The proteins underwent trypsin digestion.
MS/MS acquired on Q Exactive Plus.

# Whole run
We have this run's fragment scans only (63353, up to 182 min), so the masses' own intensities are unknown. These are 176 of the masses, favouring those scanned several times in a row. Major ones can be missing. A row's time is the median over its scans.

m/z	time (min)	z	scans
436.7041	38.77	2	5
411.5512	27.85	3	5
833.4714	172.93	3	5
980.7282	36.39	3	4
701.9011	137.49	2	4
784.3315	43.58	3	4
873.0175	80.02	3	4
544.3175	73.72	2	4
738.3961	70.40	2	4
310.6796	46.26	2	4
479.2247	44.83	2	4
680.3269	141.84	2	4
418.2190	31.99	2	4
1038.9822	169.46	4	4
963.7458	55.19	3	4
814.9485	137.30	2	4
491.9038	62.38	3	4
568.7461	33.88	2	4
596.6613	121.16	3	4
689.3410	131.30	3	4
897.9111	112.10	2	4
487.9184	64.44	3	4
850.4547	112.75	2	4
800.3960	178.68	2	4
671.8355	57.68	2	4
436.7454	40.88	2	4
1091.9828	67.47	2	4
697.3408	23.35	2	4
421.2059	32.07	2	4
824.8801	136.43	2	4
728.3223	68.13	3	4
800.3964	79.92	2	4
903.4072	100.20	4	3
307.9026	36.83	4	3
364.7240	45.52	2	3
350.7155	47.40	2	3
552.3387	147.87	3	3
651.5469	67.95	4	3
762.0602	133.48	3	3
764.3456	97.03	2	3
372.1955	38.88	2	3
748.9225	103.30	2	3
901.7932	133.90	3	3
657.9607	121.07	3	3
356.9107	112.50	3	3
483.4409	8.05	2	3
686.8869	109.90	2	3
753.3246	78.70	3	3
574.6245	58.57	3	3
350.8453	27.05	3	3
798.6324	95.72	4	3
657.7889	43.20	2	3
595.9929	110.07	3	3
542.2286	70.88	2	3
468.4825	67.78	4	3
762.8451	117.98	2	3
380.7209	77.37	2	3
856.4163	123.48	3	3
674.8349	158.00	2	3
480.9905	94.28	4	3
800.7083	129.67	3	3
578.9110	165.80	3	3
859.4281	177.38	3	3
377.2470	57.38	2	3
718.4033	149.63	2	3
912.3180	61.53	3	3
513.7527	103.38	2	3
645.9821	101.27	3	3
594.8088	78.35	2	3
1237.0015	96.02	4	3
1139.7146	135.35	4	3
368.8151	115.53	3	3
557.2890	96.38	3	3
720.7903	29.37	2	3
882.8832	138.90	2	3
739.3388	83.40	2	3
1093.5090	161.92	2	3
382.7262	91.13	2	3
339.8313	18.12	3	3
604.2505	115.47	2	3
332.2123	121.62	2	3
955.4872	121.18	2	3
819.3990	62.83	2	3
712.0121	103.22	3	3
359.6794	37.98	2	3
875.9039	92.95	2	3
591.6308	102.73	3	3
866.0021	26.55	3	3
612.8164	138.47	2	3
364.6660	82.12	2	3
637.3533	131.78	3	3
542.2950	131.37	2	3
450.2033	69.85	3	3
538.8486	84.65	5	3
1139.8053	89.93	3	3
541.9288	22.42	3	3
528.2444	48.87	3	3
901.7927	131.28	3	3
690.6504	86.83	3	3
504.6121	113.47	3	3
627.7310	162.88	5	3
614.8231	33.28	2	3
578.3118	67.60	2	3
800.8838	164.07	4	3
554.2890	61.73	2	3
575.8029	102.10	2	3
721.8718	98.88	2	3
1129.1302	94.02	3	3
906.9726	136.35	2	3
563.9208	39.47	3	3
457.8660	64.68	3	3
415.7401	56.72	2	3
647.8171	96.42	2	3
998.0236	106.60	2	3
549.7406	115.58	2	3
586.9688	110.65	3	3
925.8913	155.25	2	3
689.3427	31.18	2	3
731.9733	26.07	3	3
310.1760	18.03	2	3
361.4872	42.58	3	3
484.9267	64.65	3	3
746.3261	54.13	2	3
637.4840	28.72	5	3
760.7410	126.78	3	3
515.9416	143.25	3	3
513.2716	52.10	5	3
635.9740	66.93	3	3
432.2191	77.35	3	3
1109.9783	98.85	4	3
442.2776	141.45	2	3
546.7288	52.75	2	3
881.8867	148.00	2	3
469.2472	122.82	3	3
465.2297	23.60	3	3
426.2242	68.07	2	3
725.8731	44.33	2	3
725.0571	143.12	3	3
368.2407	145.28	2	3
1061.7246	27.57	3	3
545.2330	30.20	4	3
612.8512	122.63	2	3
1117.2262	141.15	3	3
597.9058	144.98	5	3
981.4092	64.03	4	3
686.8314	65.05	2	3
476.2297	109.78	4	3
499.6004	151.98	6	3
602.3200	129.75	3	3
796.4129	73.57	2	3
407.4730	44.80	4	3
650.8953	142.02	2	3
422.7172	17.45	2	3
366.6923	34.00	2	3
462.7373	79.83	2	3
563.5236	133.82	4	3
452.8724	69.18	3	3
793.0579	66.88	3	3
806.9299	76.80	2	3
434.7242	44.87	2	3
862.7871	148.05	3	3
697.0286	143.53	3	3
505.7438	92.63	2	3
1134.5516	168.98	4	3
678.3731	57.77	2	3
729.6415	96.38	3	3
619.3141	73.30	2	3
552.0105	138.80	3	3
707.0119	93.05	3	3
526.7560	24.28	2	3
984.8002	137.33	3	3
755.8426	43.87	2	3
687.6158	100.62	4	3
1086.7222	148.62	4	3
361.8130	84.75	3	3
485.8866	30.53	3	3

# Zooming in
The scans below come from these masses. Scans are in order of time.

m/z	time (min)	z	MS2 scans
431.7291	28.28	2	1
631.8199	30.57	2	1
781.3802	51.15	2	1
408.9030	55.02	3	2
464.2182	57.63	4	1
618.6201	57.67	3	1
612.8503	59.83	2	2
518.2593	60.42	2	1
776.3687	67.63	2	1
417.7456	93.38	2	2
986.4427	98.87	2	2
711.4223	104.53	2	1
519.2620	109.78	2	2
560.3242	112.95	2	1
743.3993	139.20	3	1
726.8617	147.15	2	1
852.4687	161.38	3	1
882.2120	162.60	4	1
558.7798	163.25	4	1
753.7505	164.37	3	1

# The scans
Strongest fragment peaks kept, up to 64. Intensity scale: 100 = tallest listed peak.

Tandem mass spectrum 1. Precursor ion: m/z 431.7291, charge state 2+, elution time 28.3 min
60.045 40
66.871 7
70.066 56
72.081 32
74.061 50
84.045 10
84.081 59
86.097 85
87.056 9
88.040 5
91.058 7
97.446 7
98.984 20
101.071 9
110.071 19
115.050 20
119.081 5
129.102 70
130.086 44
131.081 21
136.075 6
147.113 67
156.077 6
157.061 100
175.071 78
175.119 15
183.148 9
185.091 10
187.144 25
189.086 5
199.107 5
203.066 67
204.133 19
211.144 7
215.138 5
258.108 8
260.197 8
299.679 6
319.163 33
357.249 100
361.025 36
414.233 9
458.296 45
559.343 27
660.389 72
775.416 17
Top candidate: SDTTTPIK
Match confidence: 99%
Marked peaks: a1 = 60.045, Imm-P = 70.066, Imm-T = 74.061, Imm-K-NH3 = 84.081, Imm-L/I = 86.097, Imm-D = 88.040, y1-H2O = 129.102, y1-NH3 = 130.086, y1 = 147.113, a2 = 175.071, int PI-CO = 183.148, int TP = 199.107, b2 = 203.066, int PI = 211.144, y2 = 260.197, y3 = 357.249, y4 = 458.296, y5 = 559.343, y6 = 660.389, y7 = 775.416

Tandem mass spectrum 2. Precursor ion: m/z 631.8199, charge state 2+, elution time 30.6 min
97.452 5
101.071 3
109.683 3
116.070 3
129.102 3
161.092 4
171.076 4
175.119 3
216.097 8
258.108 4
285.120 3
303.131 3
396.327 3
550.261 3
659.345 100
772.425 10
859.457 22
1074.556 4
Top candidate: STSQSLPASQTR
Match confidence: 90%
Marked peaks: Imm-Q = 101.071, a2 = 161.092, b2-H2O = 171.076, y1 = 175.119, int SQ = 216.097, b3-H2O = 258.108, int SQS-H2O = 285.120, int SQS = 303.131, y6 = 659.345, y7 = 772.425, y8 = 859.457, y10 = 1074.556

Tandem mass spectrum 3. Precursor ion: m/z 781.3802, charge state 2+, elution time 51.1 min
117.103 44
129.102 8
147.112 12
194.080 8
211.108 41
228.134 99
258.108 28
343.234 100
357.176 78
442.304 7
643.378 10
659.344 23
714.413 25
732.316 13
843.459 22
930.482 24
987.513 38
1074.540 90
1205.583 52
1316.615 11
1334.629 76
Top candidate: VQEMSGSEASNVPVK
Match confidence: 99%
Marked peaks: y1-H2O = 129.102, y1 = 147.112, b2-NH3 = 211.108, b2 = 228.134, int QE = 258.108, y3 = 343.234, b3 = 357.176, y4 = 442.304, y6 = 643.378, y7 = 714.413, y8 = 843.459, y9 = 930.482, y10 = 987.513, y11 = 1074.540, y12 = 1205.583, y13-H2O = 1316.615, y13 = 1334.629

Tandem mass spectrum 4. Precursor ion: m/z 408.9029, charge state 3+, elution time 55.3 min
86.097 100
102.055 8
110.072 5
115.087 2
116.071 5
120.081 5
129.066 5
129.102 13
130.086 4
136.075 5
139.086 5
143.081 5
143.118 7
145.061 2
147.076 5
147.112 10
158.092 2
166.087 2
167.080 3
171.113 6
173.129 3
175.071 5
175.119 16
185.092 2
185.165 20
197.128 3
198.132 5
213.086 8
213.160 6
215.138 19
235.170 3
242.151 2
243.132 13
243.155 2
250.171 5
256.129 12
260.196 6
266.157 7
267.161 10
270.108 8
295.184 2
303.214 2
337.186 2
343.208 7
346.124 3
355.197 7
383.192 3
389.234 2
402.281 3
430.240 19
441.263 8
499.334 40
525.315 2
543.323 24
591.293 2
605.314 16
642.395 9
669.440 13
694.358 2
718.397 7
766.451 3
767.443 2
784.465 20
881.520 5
Top candidate: IETPDGIPVKR
Match confidence: 99%
Marked peaks: Imm-L/I = 86.097, Imm-E = 102.055, int GI-CO = 143.118, y1-NH3 = 158.092, int GI = 171.113, y1 = 175.119, int PD-CO = 185.092, int PV = 197.128, int PD = 213.086, a2 = 215.138, b2 = 243.132, y4++ = 250.171, int PDG = 270.108, y2 = 303.214, int PDGI = 383.192, y3 = 402.281, y8++ = 441.263, y4 = 499.334, y6 = 669.440, y7-H2O = 766.451, y7-NH3 = 767.443, y7 = 784.465, y8 = 881.520

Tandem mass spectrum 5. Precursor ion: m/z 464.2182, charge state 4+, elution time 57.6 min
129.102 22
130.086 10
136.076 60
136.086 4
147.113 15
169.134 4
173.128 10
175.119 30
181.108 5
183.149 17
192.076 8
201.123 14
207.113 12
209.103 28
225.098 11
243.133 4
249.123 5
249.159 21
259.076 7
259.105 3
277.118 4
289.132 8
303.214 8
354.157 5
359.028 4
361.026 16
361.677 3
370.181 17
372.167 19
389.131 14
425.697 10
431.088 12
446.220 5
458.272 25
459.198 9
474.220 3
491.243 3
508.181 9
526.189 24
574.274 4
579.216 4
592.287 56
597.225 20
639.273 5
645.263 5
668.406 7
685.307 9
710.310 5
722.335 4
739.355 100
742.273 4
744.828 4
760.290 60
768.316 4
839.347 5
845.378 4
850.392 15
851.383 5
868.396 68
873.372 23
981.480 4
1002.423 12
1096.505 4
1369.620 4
Top candidate: IYAHSGEDIEFEC(cam)KR
Match confidence: 99%
Marked peaks: Imm-Y = 136.076, y1 = 175.119, int AH-CO = 181.108, int AH = 209.103, int HS = 225.098, int IE = 243.133, int EF-CO = 249.123, a2 = 249.159, int EF = 277.118, int C(cam)K = 289.132, y2 = 303.214, y5++ = 370.181, int YAH = 372.167, int SGED = 389.131, y6-H2O++ = 425.697, y3-NH3 = 446.220, int YAHS = 459.198, y7++ = 491.243, y4-H2O = 574.274, y4 = 592.287, y11++ = 685.307, y5-NH3 = 722.335, y5 = 739.355, y12-H2O++ = 744.828, a8 = 845.378, y6-H2O = 850.392, y6 = 868.396, b8 = 873.372, y7 = 981.480, y8 = 1096.505

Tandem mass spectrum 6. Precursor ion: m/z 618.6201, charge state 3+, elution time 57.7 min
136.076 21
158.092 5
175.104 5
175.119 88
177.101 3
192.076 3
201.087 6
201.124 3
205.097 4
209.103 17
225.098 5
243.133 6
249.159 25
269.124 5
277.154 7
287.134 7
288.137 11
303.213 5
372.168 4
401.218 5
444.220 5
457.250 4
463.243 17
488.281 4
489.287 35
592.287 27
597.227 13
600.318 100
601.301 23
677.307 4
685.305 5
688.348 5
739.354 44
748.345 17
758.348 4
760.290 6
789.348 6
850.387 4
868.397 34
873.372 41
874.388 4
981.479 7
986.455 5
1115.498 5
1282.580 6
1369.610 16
The same neutral mass as scan 5, in a different charge state and at about the same time. Recurring here: that scan's b8, y1, y2, y4, y5, y6, y7 and y11++.
Top candidate: IYAHSGEDIEFEC(cam)KR
Match confidence: 99%
Marked peaks: Imm-Y = 136.076, y1-NH3 = 158.092, y1 = 175.119, int AH = 209.103, int HS = 225.098, int IE = 243.133, a2 = 249.159, b2 = 277.154, y4-NH3++ = 288.137, y2 = 303.213, int YAH = 372.168, y3 = 463.243, y4 = 592.287, y11++ = 685.305, y5 = 739.354, b7 = 758.348, y13++ = 789.348, y6-H2O = 850.387, y6 = 868.397, b8 = 873.372, y7 = 981.479, b9 = 986.455, b10 = 1115.498, y10 = 1282.580, y11 = 1369.610

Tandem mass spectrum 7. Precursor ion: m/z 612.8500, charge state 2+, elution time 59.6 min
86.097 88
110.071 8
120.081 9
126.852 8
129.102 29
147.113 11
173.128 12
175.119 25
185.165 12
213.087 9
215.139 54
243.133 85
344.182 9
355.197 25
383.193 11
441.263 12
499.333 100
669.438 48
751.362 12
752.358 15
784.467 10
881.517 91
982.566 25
Same neutral mass as scan 4, in a different charge state, but 4 min later. The peaks in common include scan 4's b2, y1, y4, y6, y7, y8 and y8++.
Top candidate: IETPDGIPVKR
Match confidence: 99%
Marked peaks: Imm-L/I = 86.097, y1 = 175.119, int PD = 213.087, a2 = 215.139, b2 = 243.133, b3 = 344.182, int PDGI = 383.193, y8++ = 441.263, y4 = 499.333, y6 = 669.438, y7 = 784.467, y8 = 881.517, y9 = 982.566

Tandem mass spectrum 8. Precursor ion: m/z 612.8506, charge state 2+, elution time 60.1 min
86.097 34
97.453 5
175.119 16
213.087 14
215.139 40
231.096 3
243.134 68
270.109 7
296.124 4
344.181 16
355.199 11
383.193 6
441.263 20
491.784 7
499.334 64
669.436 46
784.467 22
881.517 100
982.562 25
Same neutral mass as scan 4, in a different charge state, but 5 min later. Shared peaks include scan 4's b2, y1, y4, y6, y7, y8 and y8++.
Top candidate: IETPDGIPVKR
Match confidence: 99%
Marked peaks: Imm-L/I = 86.097, y1 = 175.119, int PD = 213.087, a2 = 215.139, int ET = 231.096, b2 = 243.134, int PDG = 270.109, b3 = 344.181, int PDGI = 383.193, y8++ = 441.263, y9++ = 491.784, y4 = 499.334, y6 = 669.436, y7 = 784.467, y8 = 881.517, y9 = 982.562

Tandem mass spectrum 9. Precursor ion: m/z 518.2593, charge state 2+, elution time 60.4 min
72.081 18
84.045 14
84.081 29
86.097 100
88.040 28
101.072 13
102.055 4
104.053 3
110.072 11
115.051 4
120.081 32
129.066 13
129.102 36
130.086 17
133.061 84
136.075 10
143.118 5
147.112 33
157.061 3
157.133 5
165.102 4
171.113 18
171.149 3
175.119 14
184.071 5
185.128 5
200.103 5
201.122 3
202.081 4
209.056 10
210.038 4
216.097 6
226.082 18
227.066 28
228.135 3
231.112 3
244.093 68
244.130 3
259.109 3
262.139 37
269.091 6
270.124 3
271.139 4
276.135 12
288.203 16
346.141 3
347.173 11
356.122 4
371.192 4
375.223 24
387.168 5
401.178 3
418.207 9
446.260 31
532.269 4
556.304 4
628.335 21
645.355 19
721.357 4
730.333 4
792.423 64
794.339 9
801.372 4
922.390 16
Top candidate: DQFQAALDK
Match confidence: 99%
Marked peaks: Imm-Q-NH3 = 84.045, Imm-K-NH3 = 84.081, Imm-L/I = 86.097, a1 = 88.040, Imm-Q = 101.072, Imm-F = 120.081, y1-H2O = 129.102, y1-NH3 = 130.086, y1 = 147.112, int AL-CO = 157.133, int AL = 185.128, int QA = 200.103, a2 = 216.097, b2-H2O = 226.082, b2-NH3 = 227.066, b2 = 244.093, y2-H2O = 244.130, y2 = 262.139, int QAA = 271.139, int QF = 276.135, int FQA = 347.173, int AALD = 371.192, y3 = 375.223, int FQAA = 418.207, y4 = 446.260, y6 = 645.355, y7 = 792.423

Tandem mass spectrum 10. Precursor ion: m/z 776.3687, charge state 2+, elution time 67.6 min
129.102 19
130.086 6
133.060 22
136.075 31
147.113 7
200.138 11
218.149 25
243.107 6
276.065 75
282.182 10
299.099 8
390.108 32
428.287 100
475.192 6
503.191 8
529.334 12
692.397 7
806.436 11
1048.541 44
Top candidate: DC(cam)NINQNYTPLAK as its M+1 isotope
Match confidence: 99%
Marked peaks: y1-H2O = 129.102, y1-NH3 = 130.086, Imm-Y = 136.075, y1 = 147.113, y2-H2O = 200.138, y2 = 218.149, int NQ = 243.107, b2 = 276.065, int PLA = 282.182, b3 = 390.108, y4 = 428.287, b4 = 503.191, y5 = 529.334, y6 = 692.397, y7 = 806.436, y9 = 1048.541

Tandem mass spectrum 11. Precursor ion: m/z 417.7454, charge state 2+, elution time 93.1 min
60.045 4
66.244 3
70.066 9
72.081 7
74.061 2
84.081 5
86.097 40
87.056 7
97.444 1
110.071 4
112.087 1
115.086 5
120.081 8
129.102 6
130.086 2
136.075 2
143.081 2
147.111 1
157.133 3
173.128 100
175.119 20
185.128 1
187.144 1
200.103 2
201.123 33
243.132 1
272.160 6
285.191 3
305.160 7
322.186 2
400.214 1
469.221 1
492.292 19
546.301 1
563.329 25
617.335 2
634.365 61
Top candidate: SLAAGLFR
Match confidence: 99%
Marked peaks: a1 = 60.045, Imm-L/I = 86.097, Imm-R-NH3 = 112.087, int AA-CO = 115.086, Imm-F = 120.081, int AA = 143.081, int LA-CO = 157.133, a2 = 173.128, y1 = 175.119, int LA = 185.128, int AAG = 200.103, b2 = 201.123, b3 = 272.160, y2-NH3 = 305.160, y2 = 322.186, b5 = 400.214, y4 = 492.292, y5-NH3 = 546.301, y5 = 563.329, y6-NH3 = 617.335, y6 = 634.365

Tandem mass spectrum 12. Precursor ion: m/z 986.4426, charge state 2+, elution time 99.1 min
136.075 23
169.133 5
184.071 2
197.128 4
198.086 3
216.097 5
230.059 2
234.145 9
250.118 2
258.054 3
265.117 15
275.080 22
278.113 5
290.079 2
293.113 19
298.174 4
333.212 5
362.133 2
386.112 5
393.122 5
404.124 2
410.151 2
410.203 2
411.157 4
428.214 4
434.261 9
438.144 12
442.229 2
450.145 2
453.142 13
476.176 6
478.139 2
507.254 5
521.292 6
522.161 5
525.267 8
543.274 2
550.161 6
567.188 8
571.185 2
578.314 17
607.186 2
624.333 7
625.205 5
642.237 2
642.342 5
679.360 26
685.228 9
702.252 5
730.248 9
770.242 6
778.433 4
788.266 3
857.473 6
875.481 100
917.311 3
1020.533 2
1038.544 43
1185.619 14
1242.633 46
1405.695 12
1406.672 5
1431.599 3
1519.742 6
Top candidate: YEC(cam)NYGFYPVTGSTVSK
Match confidence: 99%
Marked peaks: Imm-Y = 136.075, int PV-CO = 169.133, int PV = 197.128, y2 = 234.145, int NY-CO = 250.118, a2 = 265.117, int C(cam)N = 275.080, int NY = 278.113, int EC(cam) = 290.079, b2 = 293.113, int PVT = 298.174, y3 = 333.212, int EC(cam)N-H2O = 386.112, int EC(cam)N = 404.124, y4 = 434.261, int C(cam)NY = 438.144, int PVTGS = 442.229, b3 = 453.142, y5 = 521.292, int PVTGST = 543.274, b4-NH3 = 550.161, b4 = 567.188, y6 = 578.314, y7 = 679.360, a5 = 702.252, b5 = 730.248, b6-NH3 = 770.242, y8 = 778.433, y9-H2O = 857.473, y9 = 875.481, b7-NH3 = 917.311, y10-H2O = 1020.533, y10 = 1038.544, y11 = 1185.619, y12 = 1242.633, y13 = 1405.695, y14 = 1519.742

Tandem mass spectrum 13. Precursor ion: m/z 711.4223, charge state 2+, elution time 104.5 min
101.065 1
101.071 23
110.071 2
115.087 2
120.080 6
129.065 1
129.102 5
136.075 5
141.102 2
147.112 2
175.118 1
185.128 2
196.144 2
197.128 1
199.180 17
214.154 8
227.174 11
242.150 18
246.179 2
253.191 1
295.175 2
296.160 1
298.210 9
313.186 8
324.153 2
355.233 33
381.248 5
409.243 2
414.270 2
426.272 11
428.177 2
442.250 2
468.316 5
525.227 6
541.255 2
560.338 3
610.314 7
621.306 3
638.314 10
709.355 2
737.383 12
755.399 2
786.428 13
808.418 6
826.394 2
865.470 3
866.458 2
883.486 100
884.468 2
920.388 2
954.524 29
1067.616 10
Top candidate: LLQIAPPESNIVK
Match confidence: 99%
Marked peaks: Imm-Q = 101.071, y1-H2O = 129.102, y1 = 147.112, int IA = 185.128, a2 = 199.180, int LQ-CO = 214.154, b2 = 227.174, int LQ = 242.150, y2 = 246.179, int QIA = 313.186, int PPE = 324.153, b3 = 355.233, int LQIA = 426.272, int PESN = 428.177, y8++ = 442.250, b4 = 468.316, int PPESN = 525.227, y5 = 560.338, int PPESNI = 638.314, y7 = 786.428, y8-H2O = 865.470, y8-NH3 = 866.458, y8 = 883.486, y9 = 954.524, y10 = 1067.616

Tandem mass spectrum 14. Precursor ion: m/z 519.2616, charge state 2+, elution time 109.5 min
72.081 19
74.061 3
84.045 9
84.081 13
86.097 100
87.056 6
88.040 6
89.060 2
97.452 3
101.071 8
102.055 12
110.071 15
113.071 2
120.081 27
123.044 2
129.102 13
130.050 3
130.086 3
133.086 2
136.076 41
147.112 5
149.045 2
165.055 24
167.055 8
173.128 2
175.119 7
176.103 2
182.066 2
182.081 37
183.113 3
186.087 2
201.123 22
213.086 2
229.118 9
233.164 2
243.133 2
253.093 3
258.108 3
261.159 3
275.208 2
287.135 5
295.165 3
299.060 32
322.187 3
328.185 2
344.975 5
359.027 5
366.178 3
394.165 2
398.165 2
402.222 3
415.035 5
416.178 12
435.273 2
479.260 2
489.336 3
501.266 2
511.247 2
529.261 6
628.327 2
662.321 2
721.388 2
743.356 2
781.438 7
Top candidate: TGQELVDLY
Match confidence: 99%
Marked peaks: Imm-V = 72.081, a1 = 74.061, Imm-E-H2O = 84.045, Imm-L/I = 86.097, Imm-D = 88.040, Imm-Q = 101.071, Imm-E = 102.055, Imm-Y = 136.076, y1 = 182.081, int GQ = 186.087, int DL-CO = 201.123, int DL = 229.118, int EL = 243.133, int QE = 258.108, b3 = 287.135, y2 = 295.165, int LVD = 328.185, b4-H2O = 398.165, b4 = 416.178, a5 = 501.266, b5-H2O = 511.247, b5 = 529.261, b6 = 628.327, b7 = 743.356

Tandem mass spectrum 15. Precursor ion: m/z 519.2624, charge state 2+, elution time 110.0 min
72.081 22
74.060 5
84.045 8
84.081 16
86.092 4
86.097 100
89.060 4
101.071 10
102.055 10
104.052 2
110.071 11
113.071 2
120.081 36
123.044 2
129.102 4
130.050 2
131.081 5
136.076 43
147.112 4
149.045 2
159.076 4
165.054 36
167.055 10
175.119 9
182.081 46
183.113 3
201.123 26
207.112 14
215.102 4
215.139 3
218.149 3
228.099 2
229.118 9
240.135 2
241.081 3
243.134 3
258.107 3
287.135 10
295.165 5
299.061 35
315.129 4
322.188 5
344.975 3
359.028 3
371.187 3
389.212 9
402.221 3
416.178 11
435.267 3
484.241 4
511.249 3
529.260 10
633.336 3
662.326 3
The same precursor as scan 14. Recurring here: scan 14's b3, b4, b5, y1 and y2.
Top candidate: TGQELVDLY
Match confidence: 99%
Marked peaks: Imm-V = 72.081, a1 = 74.060, Imm-E-H2O = 84.045, Imm-L/I = 86.097, Imm-Q = 101.071, Imm-E = 102.055, a2 = 131.081, Imm-Y = 136.076, b2 = 159.076, y1 = 182.081, int DL-CO = 201.123, int VD = 215.102, int EL-CO = 215.139, int DL = 229.118, int EL = 243.134, int QE = 258.107, b3 = 287.135, y2 = 295.165, int GQE = 315.129, b4 = 416.178, b5-H2O = 511.249, b5 = 529.260

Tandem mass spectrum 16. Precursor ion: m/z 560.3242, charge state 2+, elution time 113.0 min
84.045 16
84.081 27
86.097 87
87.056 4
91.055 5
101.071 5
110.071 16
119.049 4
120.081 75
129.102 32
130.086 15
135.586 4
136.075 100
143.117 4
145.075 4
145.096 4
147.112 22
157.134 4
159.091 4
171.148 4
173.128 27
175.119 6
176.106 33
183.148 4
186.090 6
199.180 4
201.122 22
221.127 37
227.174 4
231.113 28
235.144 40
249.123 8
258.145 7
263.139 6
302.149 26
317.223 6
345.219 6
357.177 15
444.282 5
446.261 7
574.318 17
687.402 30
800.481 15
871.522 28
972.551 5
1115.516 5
Top candidate: FTALIQDLAK
Match confidence: 99%
Marked peaks: Imm-Q-NH3 = 84.045, Imm-K-NH3 = 84.081, Imm-L/I = 86.097, Imm-Q = 101.071, Imm-F = 120.081, y1-H2O = 129.102, y1-NH3 = 130.086, y1 = 147.112, int LI-CO = 199.180, y2-NH3 = 201.122, a2 = 221.127, int LI = 227.174, b2-H2O = 231.113, b2 = 249.123, b3-H2O = 302.149, int IQD = 357.177, y4 = 446.261, y5 = 574.318, y6 = 687.402, y7 = 800.481, y8 = 871.522

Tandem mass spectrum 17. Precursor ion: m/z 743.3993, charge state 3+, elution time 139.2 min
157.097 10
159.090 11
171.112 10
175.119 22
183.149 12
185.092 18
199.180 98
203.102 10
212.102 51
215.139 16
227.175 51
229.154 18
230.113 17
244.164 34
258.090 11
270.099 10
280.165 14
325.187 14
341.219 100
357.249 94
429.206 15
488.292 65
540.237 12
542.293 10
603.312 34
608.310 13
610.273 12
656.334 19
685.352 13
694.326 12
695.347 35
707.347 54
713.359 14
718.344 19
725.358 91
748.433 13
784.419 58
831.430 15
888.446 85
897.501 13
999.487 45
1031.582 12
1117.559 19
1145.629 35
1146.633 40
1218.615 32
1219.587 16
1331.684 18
Top candidate: ILESGANVILTTQGIDDMPLK
Match confidence: 99%
Marked peaks: int GI = 171.112, int TT-H2O = 185.092, a2 = 199.180, int TT = 203.102, int TQ-H2O = 212.102, int LT = 215.139, b2 = 227.175, int TQ = 230.113, y3 = 357.249, y4 = 488.292, y5 = 603.312, b7 = 685.352, y6 = 718.344, b8 = 784.419, y7 = 831.430, y8 = 888.446, b9 = 897.501, y9-NH3 = 999.487, y10 = 1117.559, y11 = 1218.615, y12 = 1331.684

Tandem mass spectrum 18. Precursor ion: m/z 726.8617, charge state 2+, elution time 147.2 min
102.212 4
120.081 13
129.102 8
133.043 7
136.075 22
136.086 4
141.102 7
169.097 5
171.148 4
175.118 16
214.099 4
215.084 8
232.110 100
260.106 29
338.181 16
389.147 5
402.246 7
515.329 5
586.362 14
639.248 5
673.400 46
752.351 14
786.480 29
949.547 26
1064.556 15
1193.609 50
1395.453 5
Top candidate: C(cam)VEDYLSAILNR
Match confidence: 99%
Marked peaks: a1 = 133.043, Imm-Y = 136.075, y1 = 175.118, a2 = 232.110, b2 = 260.106, b3 = 389.147, y3 = 402.246, y4 = 515.329, y5 = 586.362, y6 = 673.400, y7 = 786.480, y8 = 949.547, y9 = 1064.556, y10 = 1193.609

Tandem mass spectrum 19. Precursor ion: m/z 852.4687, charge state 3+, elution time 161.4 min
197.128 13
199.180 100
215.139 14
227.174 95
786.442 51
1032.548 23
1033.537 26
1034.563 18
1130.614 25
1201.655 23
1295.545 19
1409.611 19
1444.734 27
Top candidate: ILLTEISDILNEASEKGELIQAR
Match confidence: 60%
Marked peaks: int LT-H2O = 197.128, a2 = 199.180, int LT = 215.139, b2 = 227.174, y7 = 786.442, y10 = 1130.614, y11 = 1201.655, y13 = 1444.734

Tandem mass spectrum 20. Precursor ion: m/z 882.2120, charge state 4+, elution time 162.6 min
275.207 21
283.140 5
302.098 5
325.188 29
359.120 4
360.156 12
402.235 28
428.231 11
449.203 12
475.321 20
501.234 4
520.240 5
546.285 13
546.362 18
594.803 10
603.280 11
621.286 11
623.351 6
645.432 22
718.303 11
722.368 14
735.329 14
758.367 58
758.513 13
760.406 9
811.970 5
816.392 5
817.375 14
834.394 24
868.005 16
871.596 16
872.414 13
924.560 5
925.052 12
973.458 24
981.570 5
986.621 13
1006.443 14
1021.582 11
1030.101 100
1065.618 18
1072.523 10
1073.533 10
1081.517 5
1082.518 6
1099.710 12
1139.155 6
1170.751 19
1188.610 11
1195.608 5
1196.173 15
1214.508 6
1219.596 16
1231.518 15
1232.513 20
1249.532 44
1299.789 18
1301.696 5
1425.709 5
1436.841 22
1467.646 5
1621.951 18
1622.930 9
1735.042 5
Top candidate: YGIDATNVGDEGGFAPNILNAHEALDLLVASIKK
Match confidence: 99%
Marked peaks: y2 = 275.207, int APN = 283.140, int GDE = 302.098, int PNI = 325.188, int GDEG = 359.120, b4 = 449.203, y4 = 475.321, b5 = 520.240, y5 = 546.362, b6-H2O = 603.280, b6 = 621.286, int PNILNA = 623.351, y6 = 645.432, b7-NH3 = 718.303, b7 = 735.329, y7 = 758.513, b8-H2O = 816.392, b8-NH3 = 817.375, b8 = 834.394, y16++ = 868.005, y8 = 871.596, y17++ = 924.560, y18++ = 981.570, y9 = 986.621, b10 = 1006.443, y19-NH3++ = 1021.582, y19++ = 1030.101, y20++ = 1065.618, y10 = 1099.710, y21++ = 1139.155, y11 = 1170.751, y23++ = 1196.173, b13-H2O = 1231.518, b13-NH3 = 1232.513, b13 = 1249.532, y12 = 1299.789, y13 = 1436.841, b15 = 1467.646, y15 = 1621.951
Further peaks fit a co-eluting peptide: FFKPAMPFDLMVFVTNPDGSPASK (3+), giving y4 = 402.235, y6 = 546.285, b6 = 722.368, y8 = 758.367, y9 = 872.414, y10 = 973.458, y11 = 1072.523, b9 = 1081.517, y12 = 1219.596

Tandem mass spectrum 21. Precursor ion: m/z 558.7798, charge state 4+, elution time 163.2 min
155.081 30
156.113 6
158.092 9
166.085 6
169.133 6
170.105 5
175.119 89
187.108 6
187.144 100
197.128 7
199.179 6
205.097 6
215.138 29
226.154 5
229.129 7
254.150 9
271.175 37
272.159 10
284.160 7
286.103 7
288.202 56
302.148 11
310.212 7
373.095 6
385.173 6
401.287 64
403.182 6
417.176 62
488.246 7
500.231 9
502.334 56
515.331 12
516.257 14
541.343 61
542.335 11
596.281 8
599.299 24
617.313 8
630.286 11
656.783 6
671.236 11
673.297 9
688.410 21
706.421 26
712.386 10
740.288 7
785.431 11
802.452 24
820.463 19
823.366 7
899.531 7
Top candidate: not identified

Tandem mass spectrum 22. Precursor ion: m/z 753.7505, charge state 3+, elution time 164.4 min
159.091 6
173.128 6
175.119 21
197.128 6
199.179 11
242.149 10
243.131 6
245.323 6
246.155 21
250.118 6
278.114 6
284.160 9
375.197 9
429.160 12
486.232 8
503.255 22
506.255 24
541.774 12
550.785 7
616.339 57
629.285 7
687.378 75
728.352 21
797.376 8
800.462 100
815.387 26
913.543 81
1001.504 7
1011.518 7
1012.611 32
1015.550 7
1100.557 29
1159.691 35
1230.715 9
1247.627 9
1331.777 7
Top candidate: NAKEADVSLTAFVLIALQEAR
Match confidence: 99%
Marked peaks: y1 = 175.119, int LQ = 242.149, y2 = 246.155, y3 = 375.197, y4-NH3 = 486.232, y4 = 503.255, b10-H2O++ = 506.255, b11-H2O++ = 541.774, b11++ = 550.785, y5 = 616.339, b6 = 629.285, y6 = 687.378, b7 = 728.352, b8-H2O = 797.376, y7 = 800.462, b8 = 815.387, y8 = 913.543, b10-H2O = 1011.518, y9 = 1012.611, b11 = 1100.557, y10 = 1159.691, y11 = 1230.715, b12 = 1247.627, y12 = 1331.777

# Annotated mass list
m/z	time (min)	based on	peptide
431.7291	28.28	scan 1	SDTTTPIK
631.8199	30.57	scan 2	STSQSLPASQTR
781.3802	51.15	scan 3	VQEMSGSEASNVPVK
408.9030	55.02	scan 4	IETPDGIPVKR
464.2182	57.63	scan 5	IYAHSGEDIEFEC(cam)KR
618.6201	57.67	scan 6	IYAHSGEDIEFEC(cam)KR
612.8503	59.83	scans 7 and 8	IETPDGIPVKR
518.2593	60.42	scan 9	DQFQAALDK
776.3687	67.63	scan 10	DC(cam)NINQNYTPLAK as its M+1 isotope
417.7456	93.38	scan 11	SLAAGLFR
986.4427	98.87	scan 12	YEC(cam)NYGFYPVTGSTVSK
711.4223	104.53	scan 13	LLQIAPPESNIVK
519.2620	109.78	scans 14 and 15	TGQELVDLY
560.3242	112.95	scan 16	FTALIQDLAK
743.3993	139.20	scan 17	ILESGANVILTTQGIDDMPLK
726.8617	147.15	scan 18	C(cam)VEDYLSAILNR
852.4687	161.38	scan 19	ILLTEISDILNEASEKGELIQAR (uncertain)
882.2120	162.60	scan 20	YGIDATNVGDEGGFAPNILNAHEALDLLVASIKK
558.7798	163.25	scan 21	no label
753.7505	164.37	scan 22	NAKEADVSLTAFVLIALQEAR